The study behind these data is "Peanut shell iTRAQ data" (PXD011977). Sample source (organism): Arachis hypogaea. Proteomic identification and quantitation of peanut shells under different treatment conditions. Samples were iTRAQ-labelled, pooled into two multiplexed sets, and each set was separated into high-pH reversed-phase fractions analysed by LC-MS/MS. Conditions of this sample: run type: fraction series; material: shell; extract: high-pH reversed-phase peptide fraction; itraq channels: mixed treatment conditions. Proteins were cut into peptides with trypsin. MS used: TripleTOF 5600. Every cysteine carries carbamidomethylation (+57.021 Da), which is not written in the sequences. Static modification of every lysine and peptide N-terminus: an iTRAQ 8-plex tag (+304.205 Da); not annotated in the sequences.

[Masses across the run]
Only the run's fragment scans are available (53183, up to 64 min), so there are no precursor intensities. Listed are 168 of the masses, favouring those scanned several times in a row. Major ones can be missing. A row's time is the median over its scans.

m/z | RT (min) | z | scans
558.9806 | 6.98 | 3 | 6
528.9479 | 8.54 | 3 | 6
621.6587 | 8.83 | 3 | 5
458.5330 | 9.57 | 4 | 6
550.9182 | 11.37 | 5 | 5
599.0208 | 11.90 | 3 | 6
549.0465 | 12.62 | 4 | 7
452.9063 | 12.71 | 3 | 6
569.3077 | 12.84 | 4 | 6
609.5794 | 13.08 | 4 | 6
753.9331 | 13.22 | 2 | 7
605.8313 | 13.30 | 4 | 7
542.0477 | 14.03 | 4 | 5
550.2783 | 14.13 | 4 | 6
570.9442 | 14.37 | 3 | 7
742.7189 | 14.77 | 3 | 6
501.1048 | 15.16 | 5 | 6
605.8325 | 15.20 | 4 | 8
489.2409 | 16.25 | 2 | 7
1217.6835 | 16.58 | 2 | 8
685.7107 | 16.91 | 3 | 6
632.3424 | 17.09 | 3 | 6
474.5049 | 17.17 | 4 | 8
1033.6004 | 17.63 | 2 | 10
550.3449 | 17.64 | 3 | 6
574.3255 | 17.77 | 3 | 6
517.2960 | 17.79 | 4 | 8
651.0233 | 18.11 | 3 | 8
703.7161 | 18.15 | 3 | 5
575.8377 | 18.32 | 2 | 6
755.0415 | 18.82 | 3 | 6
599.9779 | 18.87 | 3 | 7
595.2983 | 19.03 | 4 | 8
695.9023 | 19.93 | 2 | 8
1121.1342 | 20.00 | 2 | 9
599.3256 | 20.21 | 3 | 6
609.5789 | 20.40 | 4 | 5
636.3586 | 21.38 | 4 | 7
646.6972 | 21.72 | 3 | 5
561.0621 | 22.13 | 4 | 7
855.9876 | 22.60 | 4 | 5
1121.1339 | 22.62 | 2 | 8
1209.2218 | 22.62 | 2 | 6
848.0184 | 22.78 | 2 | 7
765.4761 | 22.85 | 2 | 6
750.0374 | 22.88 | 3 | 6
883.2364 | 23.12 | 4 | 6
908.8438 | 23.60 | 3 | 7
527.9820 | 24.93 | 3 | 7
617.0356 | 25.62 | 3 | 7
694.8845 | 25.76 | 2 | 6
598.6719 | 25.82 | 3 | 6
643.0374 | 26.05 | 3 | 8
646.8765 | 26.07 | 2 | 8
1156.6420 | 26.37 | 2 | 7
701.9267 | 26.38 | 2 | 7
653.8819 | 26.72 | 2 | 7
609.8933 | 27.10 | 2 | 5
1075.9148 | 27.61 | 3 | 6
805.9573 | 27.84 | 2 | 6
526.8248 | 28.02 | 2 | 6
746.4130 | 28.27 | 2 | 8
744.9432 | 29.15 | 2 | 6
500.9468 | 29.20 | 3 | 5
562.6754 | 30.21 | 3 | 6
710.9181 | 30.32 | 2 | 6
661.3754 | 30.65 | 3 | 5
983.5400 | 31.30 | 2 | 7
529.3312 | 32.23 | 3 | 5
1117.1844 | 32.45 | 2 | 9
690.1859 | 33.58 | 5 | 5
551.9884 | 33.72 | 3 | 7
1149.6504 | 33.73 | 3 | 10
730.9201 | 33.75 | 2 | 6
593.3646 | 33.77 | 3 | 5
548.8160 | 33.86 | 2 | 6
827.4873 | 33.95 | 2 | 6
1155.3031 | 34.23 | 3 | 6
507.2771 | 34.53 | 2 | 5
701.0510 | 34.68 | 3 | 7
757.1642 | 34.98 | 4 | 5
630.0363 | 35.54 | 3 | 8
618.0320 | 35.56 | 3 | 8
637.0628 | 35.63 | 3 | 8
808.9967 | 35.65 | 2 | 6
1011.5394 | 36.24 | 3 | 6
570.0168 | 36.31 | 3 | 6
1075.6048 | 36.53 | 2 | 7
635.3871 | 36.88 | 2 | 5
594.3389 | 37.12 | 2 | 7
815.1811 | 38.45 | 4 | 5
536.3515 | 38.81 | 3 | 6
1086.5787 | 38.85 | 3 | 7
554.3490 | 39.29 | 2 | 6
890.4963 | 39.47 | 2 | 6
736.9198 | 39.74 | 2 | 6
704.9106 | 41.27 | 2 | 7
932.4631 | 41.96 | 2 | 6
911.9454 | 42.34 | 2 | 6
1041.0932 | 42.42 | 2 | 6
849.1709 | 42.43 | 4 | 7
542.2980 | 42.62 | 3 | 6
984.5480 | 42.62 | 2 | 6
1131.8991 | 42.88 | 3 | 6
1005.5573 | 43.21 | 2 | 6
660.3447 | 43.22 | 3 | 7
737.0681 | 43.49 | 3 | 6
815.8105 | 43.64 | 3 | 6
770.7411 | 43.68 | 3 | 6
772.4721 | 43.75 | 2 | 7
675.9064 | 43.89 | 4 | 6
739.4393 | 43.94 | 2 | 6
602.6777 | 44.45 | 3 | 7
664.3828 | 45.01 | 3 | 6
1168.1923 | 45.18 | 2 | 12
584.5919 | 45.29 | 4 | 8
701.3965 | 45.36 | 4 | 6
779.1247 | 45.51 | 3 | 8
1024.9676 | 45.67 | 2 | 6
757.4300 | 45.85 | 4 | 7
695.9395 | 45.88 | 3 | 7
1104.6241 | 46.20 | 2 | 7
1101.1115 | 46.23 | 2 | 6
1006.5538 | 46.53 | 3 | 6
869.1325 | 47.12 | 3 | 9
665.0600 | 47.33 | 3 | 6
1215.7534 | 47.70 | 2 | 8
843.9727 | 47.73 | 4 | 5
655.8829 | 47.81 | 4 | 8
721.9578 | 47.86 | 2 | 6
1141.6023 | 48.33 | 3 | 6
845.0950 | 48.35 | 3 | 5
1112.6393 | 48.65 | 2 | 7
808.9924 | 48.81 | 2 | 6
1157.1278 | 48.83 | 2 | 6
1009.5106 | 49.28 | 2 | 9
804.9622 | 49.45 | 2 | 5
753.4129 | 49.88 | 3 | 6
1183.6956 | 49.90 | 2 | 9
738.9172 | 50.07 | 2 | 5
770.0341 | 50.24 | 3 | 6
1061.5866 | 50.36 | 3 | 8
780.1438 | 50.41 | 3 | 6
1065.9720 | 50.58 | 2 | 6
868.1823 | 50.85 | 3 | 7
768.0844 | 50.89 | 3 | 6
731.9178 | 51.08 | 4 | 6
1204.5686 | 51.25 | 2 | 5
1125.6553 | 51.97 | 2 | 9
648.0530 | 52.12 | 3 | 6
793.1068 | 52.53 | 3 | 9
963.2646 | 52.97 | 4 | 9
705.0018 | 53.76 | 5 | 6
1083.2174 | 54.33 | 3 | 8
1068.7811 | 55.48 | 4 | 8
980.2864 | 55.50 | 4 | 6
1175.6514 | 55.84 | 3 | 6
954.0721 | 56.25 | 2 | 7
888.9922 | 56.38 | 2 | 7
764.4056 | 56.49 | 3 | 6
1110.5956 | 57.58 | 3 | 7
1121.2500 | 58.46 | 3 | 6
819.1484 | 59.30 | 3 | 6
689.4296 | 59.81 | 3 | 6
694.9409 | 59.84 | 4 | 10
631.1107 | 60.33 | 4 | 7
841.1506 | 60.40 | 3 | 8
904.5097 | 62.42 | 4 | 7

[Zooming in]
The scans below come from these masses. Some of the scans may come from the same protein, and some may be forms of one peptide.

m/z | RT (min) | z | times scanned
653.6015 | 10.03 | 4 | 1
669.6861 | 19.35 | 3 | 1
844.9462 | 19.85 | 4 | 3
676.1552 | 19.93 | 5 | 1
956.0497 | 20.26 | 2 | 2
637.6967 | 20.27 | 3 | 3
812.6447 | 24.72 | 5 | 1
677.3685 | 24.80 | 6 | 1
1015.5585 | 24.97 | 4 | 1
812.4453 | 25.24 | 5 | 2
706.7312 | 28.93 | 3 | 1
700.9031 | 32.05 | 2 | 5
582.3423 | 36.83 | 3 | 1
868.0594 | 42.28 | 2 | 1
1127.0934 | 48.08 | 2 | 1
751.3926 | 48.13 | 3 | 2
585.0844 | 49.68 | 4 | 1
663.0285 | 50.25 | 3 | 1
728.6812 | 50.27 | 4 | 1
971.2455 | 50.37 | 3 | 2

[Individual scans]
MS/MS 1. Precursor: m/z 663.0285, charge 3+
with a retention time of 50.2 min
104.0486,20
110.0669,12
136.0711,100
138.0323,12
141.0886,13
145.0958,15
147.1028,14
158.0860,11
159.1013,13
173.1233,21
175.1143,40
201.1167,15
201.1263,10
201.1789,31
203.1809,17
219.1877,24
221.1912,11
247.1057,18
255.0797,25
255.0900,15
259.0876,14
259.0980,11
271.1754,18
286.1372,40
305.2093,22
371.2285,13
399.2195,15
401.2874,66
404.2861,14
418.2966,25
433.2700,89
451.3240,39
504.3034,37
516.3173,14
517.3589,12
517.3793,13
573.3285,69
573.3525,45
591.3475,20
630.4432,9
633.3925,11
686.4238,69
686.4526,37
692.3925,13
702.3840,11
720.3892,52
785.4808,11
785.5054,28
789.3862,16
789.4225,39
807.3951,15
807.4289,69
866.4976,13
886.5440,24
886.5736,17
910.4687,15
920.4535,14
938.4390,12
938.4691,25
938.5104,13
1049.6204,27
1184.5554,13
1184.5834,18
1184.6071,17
Ranking:
#1 QASESMYTVLGDIIR	near certain
From: AP-4 complex subunit epsilon (Ahy_Scaffold1g107287, A0A444WV44)
Identified fragments: 433.2700 -> b(1), 686.4238 -> y(6), 807.4289 -> b(5), 573.3285 -> y(5), 401.2874 -> y(3), 720.3892 -> b(4), 789.4225 -> b(5)-H2O, 504.3034 -> b(2), 1049.6204 -> y(9), 938.4691 -> b(6), 886.5440 -> y(8), 591.3475 -> b(3), 271.1754 -> y(2)-NH3, 910.4687 -> a(6), 516.3173 -> y(4), 920.4535 -> b(6)-H2O, 371.2285 -> internal-TVLG, 1184.5554 -> b(8)-H2O, 692.3925 -> a(4), 702.3840 -> b(4)-H2O, 785.4808 -> y(7)

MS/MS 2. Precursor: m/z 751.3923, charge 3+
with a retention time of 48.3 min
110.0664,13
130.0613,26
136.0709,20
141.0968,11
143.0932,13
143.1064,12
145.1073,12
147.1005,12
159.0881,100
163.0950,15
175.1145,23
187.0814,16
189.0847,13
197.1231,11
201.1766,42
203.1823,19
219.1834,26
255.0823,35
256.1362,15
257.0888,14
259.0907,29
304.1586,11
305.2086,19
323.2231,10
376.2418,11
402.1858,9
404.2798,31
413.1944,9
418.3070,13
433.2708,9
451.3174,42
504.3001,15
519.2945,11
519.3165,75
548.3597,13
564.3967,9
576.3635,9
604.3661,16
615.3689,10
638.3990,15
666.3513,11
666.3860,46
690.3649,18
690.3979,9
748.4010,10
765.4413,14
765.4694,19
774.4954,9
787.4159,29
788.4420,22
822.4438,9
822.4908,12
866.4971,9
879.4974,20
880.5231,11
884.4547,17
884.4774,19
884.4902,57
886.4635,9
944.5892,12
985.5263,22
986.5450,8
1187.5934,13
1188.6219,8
Ranking:
#1 VDFVGGWSDTPPWSIER	near certain
From: Bifunctional fucokinase/fucose pyrophosphorylase (Ahy_B06g081514, A0A444YLC5)
Identified fragments: 519.3165 -> b(2), 666.3860 -> b(3), 404.2798 -> b(1), 787.4159 -> y(6), 985.5263 -> y(8), 879.4974 -> b(6), 690.3649 -> y(5), 884.4547 -> y(7), 638.3990 -> a(3), 765.4413 -> b(4), 1187.5934 -> y(10), 304.1586 -> y(2)

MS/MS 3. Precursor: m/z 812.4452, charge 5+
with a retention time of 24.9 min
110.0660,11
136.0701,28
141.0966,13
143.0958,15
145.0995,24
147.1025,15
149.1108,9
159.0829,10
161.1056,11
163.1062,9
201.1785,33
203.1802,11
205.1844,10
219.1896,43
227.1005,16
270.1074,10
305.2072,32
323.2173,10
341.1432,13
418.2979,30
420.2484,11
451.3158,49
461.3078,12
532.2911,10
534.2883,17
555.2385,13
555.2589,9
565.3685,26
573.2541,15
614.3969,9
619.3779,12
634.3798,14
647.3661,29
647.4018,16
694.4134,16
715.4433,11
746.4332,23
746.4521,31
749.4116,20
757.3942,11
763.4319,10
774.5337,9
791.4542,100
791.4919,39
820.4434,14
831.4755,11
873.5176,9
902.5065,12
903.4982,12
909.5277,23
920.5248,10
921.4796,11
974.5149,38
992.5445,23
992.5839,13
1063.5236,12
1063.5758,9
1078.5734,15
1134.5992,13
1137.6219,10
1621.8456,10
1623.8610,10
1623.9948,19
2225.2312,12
Ranking:
#1 LSENATAAASTEVEIKPSETSAIASAEPENK	toss-up
From: HMA domain-containing protein (Ahy_A02g008414, A0A445EEB0), if the peptide is right
Identified fragments: 791.4542 -> y(4), 451.3158 -> y(1), 974.5149 -> b(7)-NH3, 418.2979 -> b(1), 565.3685 -> y(2), 746.4332 -> internal-KPSE, 694.4134 -> y(3), 1078.5734 -> y(7), 573.2541 -> internal-PSETSA, 634.3798 -> b(3), 902.5065 -> b(6)-H2O

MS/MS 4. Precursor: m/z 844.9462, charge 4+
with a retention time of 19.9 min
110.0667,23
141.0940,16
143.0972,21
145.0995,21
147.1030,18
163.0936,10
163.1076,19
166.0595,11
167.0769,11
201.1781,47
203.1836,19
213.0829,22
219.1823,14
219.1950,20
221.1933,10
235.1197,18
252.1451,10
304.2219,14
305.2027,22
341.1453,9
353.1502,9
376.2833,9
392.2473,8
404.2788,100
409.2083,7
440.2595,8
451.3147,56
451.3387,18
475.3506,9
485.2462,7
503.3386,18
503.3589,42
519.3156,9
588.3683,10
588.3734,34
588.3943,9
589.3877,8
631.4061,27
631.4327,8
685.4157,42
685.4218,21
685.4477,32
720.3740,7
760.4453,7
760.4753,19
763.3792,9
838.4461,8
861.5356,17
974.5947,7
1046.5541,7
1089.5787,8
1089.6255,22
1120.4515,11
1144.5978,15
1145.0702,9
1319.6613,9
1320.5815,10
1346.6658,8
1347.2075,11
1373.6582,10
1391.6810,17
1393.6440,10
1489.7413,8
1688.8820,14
Ranking:
#1 VVQETIDPDASIEYRPNTEDDPHK	very likely
From: UDP-glucuronate decarboxylase (Ahy_A02g005030, A0A445E5X8)
Identified fragments: 404.2788 -> b(1), 451.3147 -> y(1), 503.3589 -> b(2), 588.3734 -> y(2), 631.4061 -> b(3), 1089.6255 -> b(7), 685.4218 -> y(3), 1373.6582 -> y(21)²⁺, 763.3792 -> y(17)³⁺, 376.2833 -> a(1), 475.3506 -> a(2), 1346.6658 -> b(21)²⁺, 974.5947 -> b(6), 760.4453 -> b(4)

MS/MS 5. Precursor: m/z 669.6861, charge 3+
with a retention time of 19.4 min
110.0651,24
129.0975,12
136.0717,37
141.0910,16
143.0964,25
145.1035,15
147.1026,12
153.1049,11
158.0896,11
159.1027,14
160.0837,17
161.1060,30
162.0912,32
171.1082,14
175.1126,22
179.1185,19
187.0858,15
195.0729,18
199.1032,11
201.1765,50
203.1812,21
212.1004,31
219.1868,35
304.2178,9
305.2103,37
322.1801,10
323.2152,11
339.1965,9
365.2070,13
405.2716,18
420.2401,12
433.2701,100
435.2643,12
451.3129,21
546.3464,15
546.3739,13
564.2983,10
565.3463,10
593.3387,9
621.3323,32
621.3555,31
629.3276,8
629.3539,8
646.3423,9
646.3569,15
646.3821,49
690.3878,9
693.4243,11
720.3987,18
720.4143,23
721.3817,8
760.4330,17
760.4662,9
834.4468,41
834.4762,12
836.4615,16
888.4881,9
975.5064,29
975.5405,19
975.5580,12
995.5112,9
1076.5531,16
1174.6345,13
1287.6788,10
Ranking:
#1 QMGVNPTSQNPNLFR	near certain
From: AP-4 complex subunit epsilon (Ahy_Scaffold1g107287, A0A444WV44)
Identified fragments: 433.2701 -> b(1), 834.4468 -> b(5), 305.2103 -> intact tag, 621.3323 -> b(3), 975.5064 -> y(8), 405.2716 -> a(1), 720.3987 -> b(4), 1076.5531 -> y(9), 646.3569 -> y(5), 435.2643 -> y(3), 158.0896 -> y(1)-NH3, 593.3387 -> a(3)

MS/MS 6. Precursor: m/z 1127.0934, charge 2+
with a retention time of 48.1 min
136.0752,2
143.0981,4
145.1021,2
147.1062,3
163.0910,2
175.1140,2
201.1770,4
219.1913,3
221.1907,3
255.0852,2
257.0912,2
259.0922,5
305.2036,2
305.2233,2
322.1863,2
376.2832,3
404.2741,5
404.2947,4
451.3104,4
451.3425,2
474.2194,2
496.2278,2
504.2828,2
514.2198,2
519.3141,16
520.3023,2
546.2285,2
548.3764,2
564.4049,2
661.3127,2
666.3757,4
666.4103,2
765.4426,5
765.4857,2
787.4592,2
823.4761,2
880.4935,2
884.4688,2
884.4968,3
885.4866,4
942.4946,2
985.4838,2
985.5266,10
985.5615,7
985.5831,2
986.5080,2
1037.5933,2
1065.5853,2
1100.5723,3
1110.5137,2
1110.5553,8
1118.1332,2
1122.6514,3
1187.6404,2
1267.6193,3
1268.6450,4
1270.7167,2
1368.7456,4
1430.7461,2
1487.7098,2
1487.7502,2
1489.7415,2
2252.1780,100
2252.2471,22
Ranking:
#1 VDFVGGWSDTPPWSIER with an M+1 precursor	near certain
From: Bifunctional fucokinase/fucose pyrophosphorylase (Ahy_B06g081514, A0A444YLC5)
Identified fragments: 519.3141 -> b(2), 985.5266 -> y(8), 765.4426 -> b(4), 404.2741 -> b(1), 666.3757 -> b(3), 376.2832 -> a(1), 1267.6193 -> b(9), 504.2828 -> y(4), 884.4688 -> y(7), 1065.5853 -> b(7), 1487.7098 -> y(13)

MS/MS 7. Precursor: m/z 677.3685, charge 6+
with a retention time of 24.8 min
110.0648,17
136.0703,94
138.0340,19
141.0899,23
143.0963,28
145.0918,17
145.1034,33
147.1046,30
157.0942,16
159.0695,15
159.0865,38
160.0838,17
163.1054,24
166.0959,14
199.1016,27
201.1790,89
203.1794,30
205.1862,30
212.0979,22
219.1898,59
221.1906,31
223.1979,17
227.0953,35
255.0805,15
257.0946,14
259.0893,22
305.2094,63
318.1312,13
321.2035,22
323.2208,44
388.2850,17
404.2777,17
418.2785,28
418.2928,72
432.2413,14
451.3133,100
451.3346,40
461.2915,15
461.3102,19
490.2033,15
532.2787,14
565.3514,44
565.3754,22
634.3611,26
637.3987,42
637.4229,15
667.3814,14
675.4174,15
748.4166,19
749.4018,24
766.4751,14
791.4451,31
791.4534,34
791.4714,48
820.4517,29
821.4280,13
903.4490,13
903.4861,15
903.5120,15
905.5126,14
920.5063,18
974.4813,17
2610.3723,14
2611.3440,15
Ranking:
#1 LSEN(+0.98)ATAAASTEVEIKPSETSAIASAEPENK	likely
#2 LSENATAAASTEVEIKPSETSAIASAEPENK with an M+1 precursor	long shot
From: HMA domain-containing protein (Ahy_A02g008414, A0A445EEB0), if the peptide is right
Identified fragments under the best match: 451.3133 -> y(1), 418.2928 -> b(1), 305.2094 -> intact tag, 565.3514 -> y(2), 791.4534 -> y(4), 820.4517 -> b(5), 634.3611 -> b(3), 749.4018 -> b(4), 920.5063 -> y(5), 903.4861 -> b(6)-H2O

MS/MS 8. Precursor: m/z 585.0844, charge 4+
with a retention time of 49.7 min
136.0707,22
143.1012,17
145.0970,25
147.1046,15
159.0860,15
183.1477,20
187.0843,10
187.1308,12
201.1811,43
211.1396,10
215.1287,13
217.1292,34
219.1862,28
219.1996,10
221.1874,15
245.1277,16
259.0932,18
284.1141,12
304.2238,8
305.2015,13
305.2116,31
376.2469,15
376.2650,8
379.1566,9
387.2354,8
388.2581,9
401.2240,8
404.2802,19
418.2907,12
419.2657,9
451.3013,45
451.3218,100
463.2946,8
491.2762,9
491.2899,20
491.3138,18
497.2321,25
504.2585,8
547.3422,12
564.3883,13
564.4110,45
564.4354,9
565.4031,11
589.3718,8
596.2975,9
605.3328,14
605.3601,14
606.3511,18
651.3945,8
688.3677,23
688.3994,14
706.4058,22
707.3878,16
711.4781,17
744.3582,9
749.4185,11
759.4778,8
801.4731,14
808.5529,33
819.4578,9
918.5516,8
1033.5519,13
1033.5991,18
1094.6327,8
Ranking:
#1 WNTIVDPLNGDPFIK	near certain
From: Aldehyde dehydrogenase domain-containing protein (Ahy_B01g056972, A0A445B037)
Identified fragments: 451.3218 -> y(1), 564.4110 -> y(2), 688.3677 -> b(3)-H2O, 491.2899 -> b(1), 711.4781 -> y(3), 801.4731 -> b(4)-H2O, 605.3328 -> b(2), 1033.5519 -> b(6), 819.4578 -> b(4), 918.5516 -> b(5), 463.2946 -> a(1), 1094.6327 -> y(7)

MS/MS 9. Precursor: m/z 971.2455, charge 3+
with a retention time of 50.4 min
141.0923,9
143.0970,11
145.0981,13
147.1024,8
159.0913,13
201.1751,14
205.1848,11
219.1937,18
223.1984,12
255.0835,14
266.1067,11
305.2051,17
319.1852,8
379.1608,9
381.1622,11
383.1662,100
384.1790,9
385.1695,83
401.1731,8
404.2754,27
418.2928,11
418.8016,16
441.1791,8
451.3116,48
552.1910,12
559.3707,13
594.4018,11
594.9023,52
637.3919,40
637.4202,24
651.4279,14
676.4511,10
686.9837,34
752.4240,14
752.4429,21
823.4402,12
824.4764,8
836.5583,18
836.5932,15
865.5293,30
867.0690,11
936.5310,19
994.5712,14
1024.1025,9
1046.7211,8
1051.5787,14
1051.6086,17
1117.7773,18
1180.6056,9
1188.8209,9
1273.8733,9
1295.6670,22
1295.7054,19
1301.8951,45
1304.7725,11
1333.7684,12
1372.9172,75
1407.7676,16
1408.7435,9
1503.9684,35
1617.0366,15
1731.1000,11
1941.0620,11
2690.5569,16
Ranking:
#1 VKPLAALAMIDEGELDWK	near certain
From: inorganic diphosphatase (Ahy_A10g050902, A0A445BAT5)
Identified fragments: 1372.9172 -> b(8), 594.9023 -> b(6)²⁺, 451.3116 -> y(1), 1301.8951 -> b(7), 637.3919 -> y(2), 1503.9684 -> b(9), 404.2754 -> b(1), 1295.6670 -> y(8), 1117.7773 -> b(5), 418.8016 -> b(2)²⁺, 1617.0366 -> b(10), 836.5932 -> b(2), 1051.5787 -> y(6), 752.4240 -> y(3), 159.0913 -> imm W, 559.3707 -> b(5)²⁺, 1180.6056 -> y(7), 1024.1025 -> b(14)²⁺, 1408.7435 -> y(9), 1046.7211 -> b(4)

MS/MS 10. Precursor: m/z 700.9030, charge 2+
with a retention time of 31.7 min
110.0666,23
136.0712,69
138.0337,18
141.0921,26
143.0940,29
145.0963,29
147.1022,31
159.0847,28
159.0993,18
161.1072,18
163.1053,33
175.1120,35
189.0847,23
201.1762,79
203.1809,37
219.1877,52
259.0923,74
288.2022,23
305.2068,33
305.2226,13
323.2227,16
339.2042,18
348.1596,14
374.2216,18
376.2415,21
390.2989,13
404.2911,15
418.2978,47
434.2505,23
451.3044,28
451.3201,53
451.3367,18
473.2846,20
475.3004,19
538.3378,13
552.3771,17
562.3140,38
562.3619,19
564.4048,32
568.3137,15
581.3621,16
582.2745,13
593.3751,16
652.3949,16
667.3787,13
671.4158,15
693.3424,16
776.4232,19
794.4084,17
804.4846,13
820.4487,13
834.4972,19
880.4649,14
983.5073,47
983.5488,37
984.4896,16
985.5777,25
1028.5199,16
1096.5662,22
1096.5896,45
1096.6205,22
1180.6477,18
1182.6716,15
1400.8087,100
Ranking:
#1 IYAFEVAAGR	very likely
From: AP-4 complex subunit epsilon (Ahy_Scaffold1g107287, A0A444WV44)
Identified fragments: 983.5073 -> y(9), 418.2978 -> b(1), 473.2846 -> y(5), 374.2216 -> y(4), 581.3621 -> b(2), 652.3949 -> b(3), 390.2989 -> a(1)

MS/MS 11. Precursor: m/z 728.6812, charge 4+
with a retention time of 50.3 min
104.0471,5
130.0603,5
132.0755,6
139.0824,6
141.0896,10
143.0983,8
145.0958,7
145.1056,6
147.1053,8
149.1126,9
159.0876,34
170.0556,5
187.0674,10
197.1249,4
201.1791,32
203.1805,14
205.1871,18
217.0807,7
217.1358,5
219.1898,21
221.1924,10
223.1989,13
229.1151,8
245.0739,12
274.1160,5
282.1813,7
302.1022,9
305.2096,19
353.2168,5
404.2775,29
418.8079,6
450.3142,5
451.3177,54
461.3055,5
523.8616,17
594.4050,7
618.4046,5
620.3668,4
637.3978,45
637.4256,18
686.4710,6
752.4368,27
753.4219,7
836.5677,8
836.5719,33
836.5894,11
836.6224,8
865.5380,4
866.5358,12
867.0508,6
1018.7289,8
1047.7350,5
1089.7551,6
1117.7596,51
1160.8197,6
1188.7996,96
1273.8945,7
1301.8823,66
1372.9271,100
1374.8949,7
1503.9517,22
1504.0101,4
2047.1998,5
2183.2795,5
The same neutral mass as scan 9, in a different charge state and at about the same time. The peaks in common include that scan's b(2), b(5), b(7), b(8), b(9), y(1), y(2) and y(3).
Ranking:
#1 VKPLAALAMIDEGELDWK	near certain
From: inorganic diphosphatase (Ahy_A10g050902, A0A445BAT5)
Identified fragments: 1372.9271 -> b(8), 1188.7996 -> b(6), 1301.8823 -> b(7), 451.3177 -> y(1), 1117.7596 -> b(5), 637.3978 -> y(2), 404.2775 -> b(1), 752.4368 -> y(3), 1503.9517 -> b(9), 523.8616 -> b(4)²⁺, 866.5358 -> b(11)²⁺, 836.5894 -> b(2), 302.1022 -> internal-DEG, 1273.8945 -> a(7), 282.1813 -> internal-PLA, 353.2168 -> internal-PLAA, 2047.1998 -> b(14), 620.3668 -> y(2)-NH3

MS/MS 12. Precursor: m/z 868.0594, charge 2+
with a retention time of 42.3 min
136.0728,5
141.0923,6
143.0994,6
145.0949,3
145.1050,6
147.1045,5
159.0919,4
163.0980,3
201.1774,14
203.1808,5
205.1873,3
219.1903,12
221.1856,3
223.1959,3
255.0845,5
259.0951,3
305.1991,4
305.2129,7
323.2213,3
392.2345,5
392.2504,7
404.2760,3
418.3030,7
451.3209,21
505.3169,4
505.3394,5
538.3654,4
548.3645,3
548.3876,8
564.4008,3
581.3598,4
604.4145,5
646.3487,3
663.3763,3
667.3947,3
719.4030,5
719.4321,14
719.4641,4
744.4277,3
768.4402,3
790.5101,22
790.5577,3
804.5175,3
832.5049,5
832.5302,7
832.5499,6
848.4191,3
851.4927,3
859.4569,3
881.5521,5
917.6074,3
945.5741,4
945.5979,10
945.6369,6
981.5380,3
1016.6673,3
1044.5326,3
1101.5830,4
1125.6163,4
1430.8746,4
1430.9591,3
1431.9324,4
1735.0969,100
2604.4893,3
Ranking:
#1 SLVDLLPEIK	near certain
From: Mg-protoporphyrin IX chelatase (Ahy_A03g011472, A0A445DQT9)
Identified fragments: 1735.0969 -> p, 790.5101 -> y(4), 451.3209 -> y(1), 719.4321 -> b(4), 945.5979 -> b(6), 305.2129 -> intact tag, 392.2504 -> b(1), 832.5049 -> b(5), 505.3394 -> b(2), 1016.6673 -> y(6), 564.4008 -> y(2), 804.5175 -> a(5), 917.6074 -> a(6)

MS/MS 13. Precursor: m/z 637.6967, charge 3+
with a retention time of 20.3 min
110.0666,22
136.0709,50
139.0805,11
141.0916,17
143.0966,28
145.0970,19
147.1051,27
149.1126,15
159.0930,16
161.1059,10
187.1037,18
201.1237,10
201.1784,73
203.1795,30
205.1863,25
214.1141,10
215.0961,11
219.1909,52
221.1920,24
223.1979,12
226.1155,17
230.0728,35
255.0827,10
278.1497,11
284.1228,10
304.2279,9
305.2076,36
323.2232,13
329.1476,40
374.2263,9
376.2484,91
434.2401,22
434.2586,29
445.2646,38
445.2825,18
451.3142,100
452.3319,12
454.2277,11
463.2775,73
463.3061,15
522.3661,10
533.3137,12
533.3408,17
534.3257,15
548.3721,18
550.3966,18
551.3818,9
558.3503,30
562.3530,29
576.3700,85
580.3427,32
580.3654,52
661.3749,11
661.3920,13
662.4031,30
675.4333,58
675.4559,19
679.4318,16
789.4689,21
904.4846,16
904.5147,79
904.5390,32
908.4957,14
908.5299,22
Ranking:
#1 ASLVNDVNDVEK	near certain
From: inorganic diphosphatase (Ahy_A10g050902, A0A445BAT5)
Identified fragments: 451.3142 -> y(1), 376.2484 -> b(1), 576.3700 -> b(3), 904.5147 -> b(6), 463.2775 -> b(2), 675.4333 -> b(4), 580.3654 -> y(2), 329.1476 -> internal-VND, 445.2646 -> b(2)-H2O, 558.3503 -> b(3)-H2O, 662.4031 -> y(3)-NH3, 562.3530 -> y(2)-H2O, 789.4689 -> b(5), 548.3721 -> a(3), 679.4318 -> y(3), 908.4957 -> y(5), 201.1237 -> internal-SL

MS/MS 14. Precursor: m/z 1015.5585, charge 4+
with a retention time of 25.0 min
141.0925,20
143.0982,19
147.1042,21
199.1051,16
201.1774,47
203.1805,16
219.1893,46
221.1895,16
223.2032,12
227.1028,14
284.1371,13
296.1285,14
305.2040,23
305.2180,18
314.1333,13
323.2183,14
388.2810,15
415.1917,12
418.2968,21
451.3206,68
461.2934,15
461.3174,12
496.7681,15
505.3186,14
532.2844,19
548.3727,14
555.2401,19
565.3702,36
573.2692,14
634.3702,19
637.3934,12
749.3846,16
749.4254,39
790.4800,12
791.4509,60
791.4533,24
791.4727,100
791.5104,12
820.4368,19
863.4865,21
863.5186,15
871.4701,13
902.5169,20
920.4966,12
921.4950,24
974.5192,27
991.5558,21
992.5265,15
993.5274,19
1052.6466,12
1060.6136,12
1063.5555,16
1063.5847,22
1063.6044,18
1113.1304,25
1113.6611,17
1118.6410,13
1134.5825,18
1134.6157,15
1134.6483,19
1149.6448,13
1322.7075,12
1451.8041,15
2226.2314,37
Ranking:
#1 LSEN(+0.98)ATAAASTEVEIKPSETSAIASAEPENK	very likely
From: HMA domain-containing protein (Ahy_A02g008414, A0A445EEB0)
Identified fragments: 451.3206 -> y(1), 565.3702 -> y(2), 974.5192 -> b(7)-H2O, 1113.1304 -> b(16)²⁺, 791.4533 -> y(4), 921.4950 -> b(6), 991.5558 -> y(6), 418.2968 -> b(1), 634.3702 -> b(3), 820.4368 -> b(5), 1134.5825 -> b(9), 749.3846 -> b(4), 1063.5555 -> b(8), 992.5265 -> b(7), 314.1333 -> internal-PSE, 920.4966 -> y(5)

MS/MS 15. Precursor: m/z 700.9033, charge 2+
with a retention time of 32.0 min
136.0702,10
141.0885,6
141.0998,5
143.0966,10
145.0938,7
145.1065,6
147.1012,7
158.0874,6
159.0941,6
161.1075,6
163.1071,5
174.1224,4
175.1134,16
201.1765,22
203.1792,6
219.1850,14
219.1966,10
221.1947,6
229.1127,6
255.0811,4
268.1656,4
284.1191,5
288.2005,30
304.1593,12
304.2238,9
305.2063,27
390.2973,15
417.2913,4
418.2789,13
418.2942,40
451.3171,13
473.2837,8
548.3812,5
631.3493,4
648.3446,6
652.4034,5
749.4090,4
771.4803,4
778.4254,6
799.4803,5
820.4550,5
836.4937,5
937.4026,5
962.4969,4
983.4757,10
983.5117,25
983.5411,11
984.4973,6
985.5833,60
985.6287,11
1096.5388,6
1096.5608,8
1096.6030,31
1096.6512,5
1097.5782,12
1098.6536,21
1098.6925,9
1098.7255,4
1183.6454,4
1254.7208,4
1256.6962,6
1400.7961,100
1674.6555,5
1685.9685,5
The same precursor as scan 10 and at about the same time. Shared peaks include that scan's b(1), b(3), y(5) and y(9).
Ranking:
#1 IYAFEVAAGR	very likely
From: AP-4 complex subunit epsilon (Ahy_Scaffold1g107287, A0A444WV44)
Identified fragments: 1400.7961 -> p, 418.2942 -> b(1), 983.5117 -> y(9), 390.2973 -> a(1), 473.2837 -> y(5), 652.4034 -> b(3), 799.4803 -> b(4), 820.4550 -> y(8), 771.4803 -> a(4), 749.4090 -> y(7)

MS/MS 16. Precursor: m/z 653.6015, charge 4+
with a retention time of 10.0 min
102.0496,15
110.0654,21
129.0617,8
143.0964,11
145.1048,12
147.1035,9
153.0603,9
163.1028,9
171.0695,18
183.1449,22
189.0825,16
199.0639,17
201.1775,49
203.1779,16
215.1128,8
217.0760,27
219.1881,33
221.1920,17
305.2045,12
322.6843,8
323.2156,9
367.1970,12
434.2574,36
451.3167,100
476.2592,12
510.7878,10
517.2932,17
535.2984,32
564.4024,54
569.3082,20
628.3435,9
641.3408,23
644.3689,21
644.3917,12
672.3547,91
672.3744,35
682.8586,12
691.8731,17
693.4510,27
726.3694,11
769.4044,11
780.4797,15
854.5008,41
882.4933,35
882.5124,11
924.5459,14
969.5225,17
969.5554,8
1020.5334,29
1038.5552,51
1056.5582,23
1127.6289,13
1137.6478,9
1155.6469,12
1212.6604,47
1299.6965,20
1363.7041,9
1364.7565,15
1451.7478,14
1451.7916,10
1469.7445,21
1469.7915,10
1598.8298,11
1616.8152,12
Ranking:
#1 ETHPISSVGSTSEAGSSELK	near certain
From: AP-4 complex subunit epsilon (Ahy_Scaffold1g107287, A0A444WV44)
Identified fragments: 451.3167 -> y(1), 672.3547 -> b(3), 564.4024 -> y(2), 1038.5552 -> b(7)-H2O, 1212.6604 -> b(9), 854.5008 -> a(5), 434.2574 -> b(1), 882.4933 -> b(5), 535.2984 -> b(2), 693.4510 -> y(3), 641.3408 -> b(10)-H2O²⁺, 1056.5582 -> b(7), 644.3689 -> a(3), 1469.7445 -> b(12)-H2O, 1299.6965 -> b(10), 569.3082 -> b(8)-H2O²⁺, 969.5225 -> b(6), 691.8731 -> b(11)-H2O²⁺, 517.2932 -> b(2)-H2O, 780.4797 -> y(4), 924.5459 -> y(6), 1616.8152 -> b(13), 1155.6469 -> b(8), 476.2592 -> b(6)-H2O²⁺, 769.4044 -> b(4)

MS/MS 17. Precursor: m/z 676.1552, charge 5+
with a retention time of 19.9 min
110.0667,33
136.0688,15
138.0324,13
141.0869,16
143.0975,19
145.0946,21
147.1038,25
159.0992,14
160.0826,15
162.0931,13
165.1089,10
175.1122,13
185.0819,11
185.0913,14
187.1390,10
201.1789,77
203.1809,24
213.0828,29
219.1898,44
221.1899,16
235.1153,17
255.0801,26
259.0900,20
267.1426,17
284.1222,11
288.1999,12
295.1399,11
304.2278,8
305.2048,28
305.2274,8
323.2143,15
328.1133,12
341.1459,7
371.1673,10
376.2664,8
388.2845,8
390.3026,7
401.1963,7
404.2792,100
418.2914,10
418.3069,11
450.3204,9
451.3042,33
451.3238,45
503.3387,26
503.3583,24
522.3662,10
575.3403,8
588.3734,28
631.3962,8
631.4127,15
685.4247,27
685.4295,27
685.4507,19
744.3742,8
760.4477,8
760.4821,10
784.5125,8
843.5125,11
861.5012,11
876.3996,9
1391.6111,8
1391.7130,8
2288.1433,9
Same neutral mass as scan 4, in a different charge state and at about the same time. The peaks in common include scan 4's b(1), b(2), b(3), b(4), y(1), y(2) and y(3).
Ranking:
#1 VVQETIDPDASIEYRPNTEDDPHK	very likely
From: UDP-glucuronate decarboxylase (Ahy_A02g005030, A0A445E5X8)
Identified fragments: 404.2792 -> b(1), 451.3238 -> y(1), 588.3734 -> y(2), 685.4295 -> y(3), 503.3583 -> b(2), 631.4127 -> b(3), 328.1133 -> internal-DPD, 861.5012 -> b(5), 2288.1433 -> y(17), 760.4477 -> b(4)

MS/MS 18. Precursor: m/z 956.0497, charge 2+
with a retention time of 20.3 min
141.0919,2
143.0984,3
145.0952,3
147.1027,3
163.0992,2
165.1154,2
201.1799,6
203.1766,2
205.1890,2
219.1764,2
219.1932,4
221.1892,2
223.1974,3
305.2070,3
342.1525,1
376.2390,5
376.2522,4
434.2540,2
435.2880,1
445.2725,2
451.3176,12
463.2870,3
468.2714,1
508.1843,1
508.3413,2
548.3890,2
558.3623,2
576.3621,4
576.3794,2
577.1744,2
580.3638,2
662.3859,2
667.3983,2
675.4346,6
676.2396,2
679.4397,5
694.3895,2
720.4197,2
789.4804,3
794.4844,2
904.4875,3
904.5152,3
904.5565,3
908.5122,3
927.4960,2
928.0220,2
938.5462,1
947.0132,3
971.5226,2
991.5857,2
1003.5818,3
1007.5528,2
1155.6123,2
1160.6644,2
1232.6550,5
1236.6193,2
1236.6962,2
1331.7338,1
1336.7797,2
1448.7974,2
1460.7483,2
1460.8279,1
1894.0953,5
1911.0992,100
Same neutral mass as scan 13, in a different charge state and at about the same time. Recurring here: that scan's b(3), b(4), b(5), b(6), y(1), y(2), y(3) and y(5).
Ranking:
#1 ASLVNDVNDVEK	near certain
From: inorganic diphosphatase (Ahy_A10g050902, A0A445BAT5)
Identified fragments: 451.3176 -> y(1), 675.4346 -> b(4), 1232.6550 -> b(9), 679.4397 -> y(3), 376.2522 -> b(1), 576.3621 -> b(3), 1003.5818 -> b(7), 463.2870 -> b(2), 947.0132 -> p-H2O²⁺, 904.5152 -> b(6), 908.5122 -> y(5), 789.4804 -> b(5), 1460.7483 -> b(11), 580.3638 -> y(2), 445.2725 -> b(2)-H2O, 558.3623 -> b(3)-H2O, 1007.5528 -> y(6), 1448.7974 -> y(10), 1236.6193 -> y(8), 1331.7338 -> b(10), 435.2880 -> a(2)

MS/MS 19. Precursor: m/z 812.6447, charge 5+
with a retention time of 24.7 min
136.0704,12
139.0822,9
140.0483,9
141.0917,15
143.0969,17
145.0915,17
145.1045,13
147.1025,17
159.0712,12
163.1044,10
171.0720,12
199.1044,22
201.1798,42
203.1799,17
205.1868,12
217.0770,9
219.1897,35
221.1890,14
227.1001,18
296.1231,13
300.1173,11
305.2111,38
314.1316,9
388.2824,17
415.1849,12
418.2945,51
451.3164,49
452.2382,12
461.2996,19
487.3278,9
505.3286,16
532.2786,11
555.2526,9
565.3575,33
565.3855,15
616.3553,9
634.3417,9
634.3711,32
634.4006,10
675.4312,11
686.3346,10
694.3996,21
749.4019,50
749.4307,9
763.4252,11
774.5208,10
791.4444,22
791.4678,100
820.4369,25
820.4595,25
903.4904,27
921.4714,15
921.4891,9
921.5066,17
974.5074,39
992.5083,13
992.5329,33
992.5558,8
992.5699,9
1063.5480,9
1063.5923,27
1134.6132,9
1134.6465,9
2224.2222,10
The same neutral mass as scan 14, at another charge and at about the same time. Shared peaks include that scan's b(4), b(5), b(6), b(7), b(8), y(1), y(2) and y(4).
Ranking:
#1 LSEN(+0.98)ATAAASTEVEIKPSETSAIASAEPENK	very likely
From: HMA domain-containing protein (Ahy_A02g008414, A0A445EEB0)
Identified fragments: 791.4678 -> y(4), 418.2945 -> b(1), 749.4019 -> b(4), 451.3164 -> y(1), 974.5074 -> b(7)-H2O, 305.2111 -> intact tag, 565.3575 -> y(2), 634.3711 -> b(3), 903.4904 -> b(6)-H2O, 820.4369 -> b(5), 694.3996 -> y(3), 505.3286 -> b(2), 992.5083 -> b(7), 415.1849 -> internal-PSET, 452.2382 -> y(5)-NH3²⁺, 675.4312 -> internal-EIK, 616.3553 -> b(3)-H2O, 1063.5480 -> b(8), 1134.6132 -> b(9), 921.4891 -> b(6), 487.3278 -> b(2)-H2O

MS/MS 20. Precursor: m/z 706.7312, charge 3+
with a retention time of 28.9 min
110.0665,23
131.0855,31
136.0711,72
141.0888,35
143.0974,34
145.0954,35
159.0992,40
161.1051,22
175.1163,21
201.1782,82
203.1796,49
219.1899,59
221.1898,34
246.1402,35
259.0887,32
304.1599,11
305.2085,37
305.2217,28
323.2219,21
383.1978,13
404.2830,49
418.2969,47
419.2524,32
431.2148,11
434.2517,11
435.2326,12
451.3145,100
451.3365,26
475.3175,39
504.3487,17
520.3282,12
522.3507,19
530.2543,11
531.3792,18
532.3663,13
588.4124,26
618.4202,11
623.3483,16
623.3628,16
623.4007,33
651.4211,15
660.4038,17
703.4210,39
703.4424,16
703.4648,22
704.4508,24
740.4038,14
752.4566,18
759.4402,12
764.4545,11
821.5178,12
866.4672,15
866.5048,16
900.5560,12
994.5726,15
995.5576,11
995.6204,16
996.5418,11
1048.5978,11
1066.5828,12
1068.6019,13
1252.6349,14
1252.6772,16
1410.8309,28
Ranking:
#1 ERIYERACVGEK	very likely
From: Uncharacterized protein (Ahy_B03g062430, A0A444ZU25)
Identified fragments: 451.3145 -> y(1), 703.4424 -> b(3), 1252.6772 -> y(8), 866.5048 -> b(4), 434.2517 -> b(1), 995.5576 -> b(5)

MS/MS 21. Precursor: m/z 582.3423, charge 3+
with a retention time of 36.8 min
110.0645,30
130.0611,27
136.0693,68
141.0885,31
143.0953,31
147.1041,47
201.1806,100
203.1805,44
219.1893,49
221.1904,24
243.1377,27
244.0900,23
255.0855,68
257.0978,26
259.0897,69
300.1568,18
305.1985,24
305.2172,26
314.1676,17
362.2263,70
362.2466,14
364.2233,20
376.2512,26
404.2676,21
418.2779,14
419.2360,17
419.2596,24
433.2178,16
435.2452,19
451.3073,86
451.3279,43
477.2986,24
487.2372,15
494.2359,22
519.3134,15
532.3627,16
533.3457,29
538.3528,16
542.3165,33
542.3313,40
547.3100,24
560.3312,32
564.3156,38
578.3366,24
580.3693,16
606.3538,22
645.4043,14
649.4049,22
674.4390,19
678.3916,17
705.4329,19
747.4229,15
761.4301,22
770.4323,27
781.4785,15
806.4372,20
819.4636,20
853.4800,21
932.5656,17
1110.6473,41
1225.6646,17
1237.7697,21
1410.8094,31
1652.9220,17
Ranking: no peptide assigned

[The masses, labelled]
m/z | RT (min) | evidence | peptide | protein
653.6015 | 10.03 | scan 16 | ETHPISSVGSTSEAGSSELK | AP-4 complex subunit epsilon (A0A444WV44)
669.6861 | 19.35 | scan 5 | QMGVNPTSQNPNLFR | AP-4 complex subunit epsilon (A0A444WV44)
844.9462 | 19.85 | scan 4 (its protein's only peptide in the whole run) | VVQETIDPDASIEYRPNTEDDPHK | UDP-glucuronate decarboxylase (A0A445E5X8) (rests on one peptide)
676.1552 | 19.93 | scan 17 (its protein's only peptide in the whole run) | VVQETIDPDASIEYRPNTEDDPHK | UDP-glucuronate decarboxylase (A0A445E5X8) (rests on one peptide)
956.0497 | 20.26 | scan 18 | ASLVNDVNDVEK | inorganic diphosphatase (A0A445BAT5)
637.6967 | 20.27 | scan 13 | ASLVNDVNDVEK | inorganic diphosphatase (A0A445BAT5)
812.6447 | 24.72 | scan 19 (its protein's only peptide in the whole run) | LSEN(+0.98)ATAAASTEVEIKPSETSAIASAEPENK | HMA domain-containing protein (A0A445EEB0) (rests on one peptide)
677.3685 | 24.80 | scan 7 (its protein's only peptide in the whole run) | LSEN(+0.98)ATAAASTEVEIKPSETSAIASAEPENK (uncertain) | HMA domain-containing protein (A0A445EEB0), if the peptide is right (rests on one peptide)
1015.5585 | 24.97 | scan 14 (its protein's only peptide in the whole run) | LSEN(+0.98)ATAAASTEVEIKPSETSAIASAEPENK | HMA domain-containing protein (A0A445EEB0) (rests on one peptide)
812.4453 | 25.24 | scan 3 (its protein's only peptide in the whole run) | LSENATAAASTEVEIKPSETSAIASAEPENK (uncertain) | HMA domain-containing protein (A0A445EEB0), if the peptide is right (rests on one peptide)
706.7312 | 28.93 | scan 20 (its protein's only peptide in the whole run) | ERIYERACVGEK | Uncharacterized protein (A0A444ZU25) (rests on one peptide)
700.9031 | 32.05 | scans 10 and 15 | IYAFEVAAGR | AP-4 complex subunit epsilon (A0A444WV44)
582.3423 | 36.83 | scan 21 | unknown | -
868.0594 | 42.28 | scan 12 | SLVDLLPEIK | Mg-protoporphyrin IX chelatase (A0A445DQT9)
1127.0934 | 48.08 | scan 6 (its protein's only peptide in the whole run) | VDFVGGWSDTPPWSIER with an M+1 precursor | Bifunctional fucokinase/fucose pyrophosphorylase (A0A444YLC5) (rests on one peptide)
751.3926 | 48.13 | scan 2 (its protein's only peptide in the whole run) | VDFVGGWSDTPPWSIER | Bifunctional fucokinase/fucose pyrophosphorylase (A0A444YLC5) (rests on one peptide)
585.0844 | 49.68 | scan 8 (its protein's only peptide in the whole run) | WNTIVDPLNGDPFIK | Aldehyde dehydrogenase domain-containing protein (A0A445B037) (rests on one peptide)
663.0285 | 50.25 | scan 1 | QASESMYTVLGDIIR | AP-4 complex subunit epsilon (A0A444WV44)
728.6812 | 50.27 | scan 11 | VKPLAALAMIDEGELDWK | inorganic diphosphatase (A0A445BAT5)
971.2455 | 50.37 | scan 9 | VKPLAALAMIDEGELDWK | inorganic diphosphatase (A0A445BAT5)

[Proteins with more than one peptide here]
- Scans 1, 5, 10, 15 and 16: 4 peptides of AP-4 complex subunit epsilon (Ahy_Scaffold1g107287, A0A444WV44). These scans cover residues 279-293, 566-575, 716-735 and 955-969 of its 973 residues.
- Scans 9, 11, 13 and 18: 2 peptides of inorganic diphosphatase (Ahy_A10g050902, A0A445BAT5). These scans cover residues 195-212 and 223-234 of its 543 residues.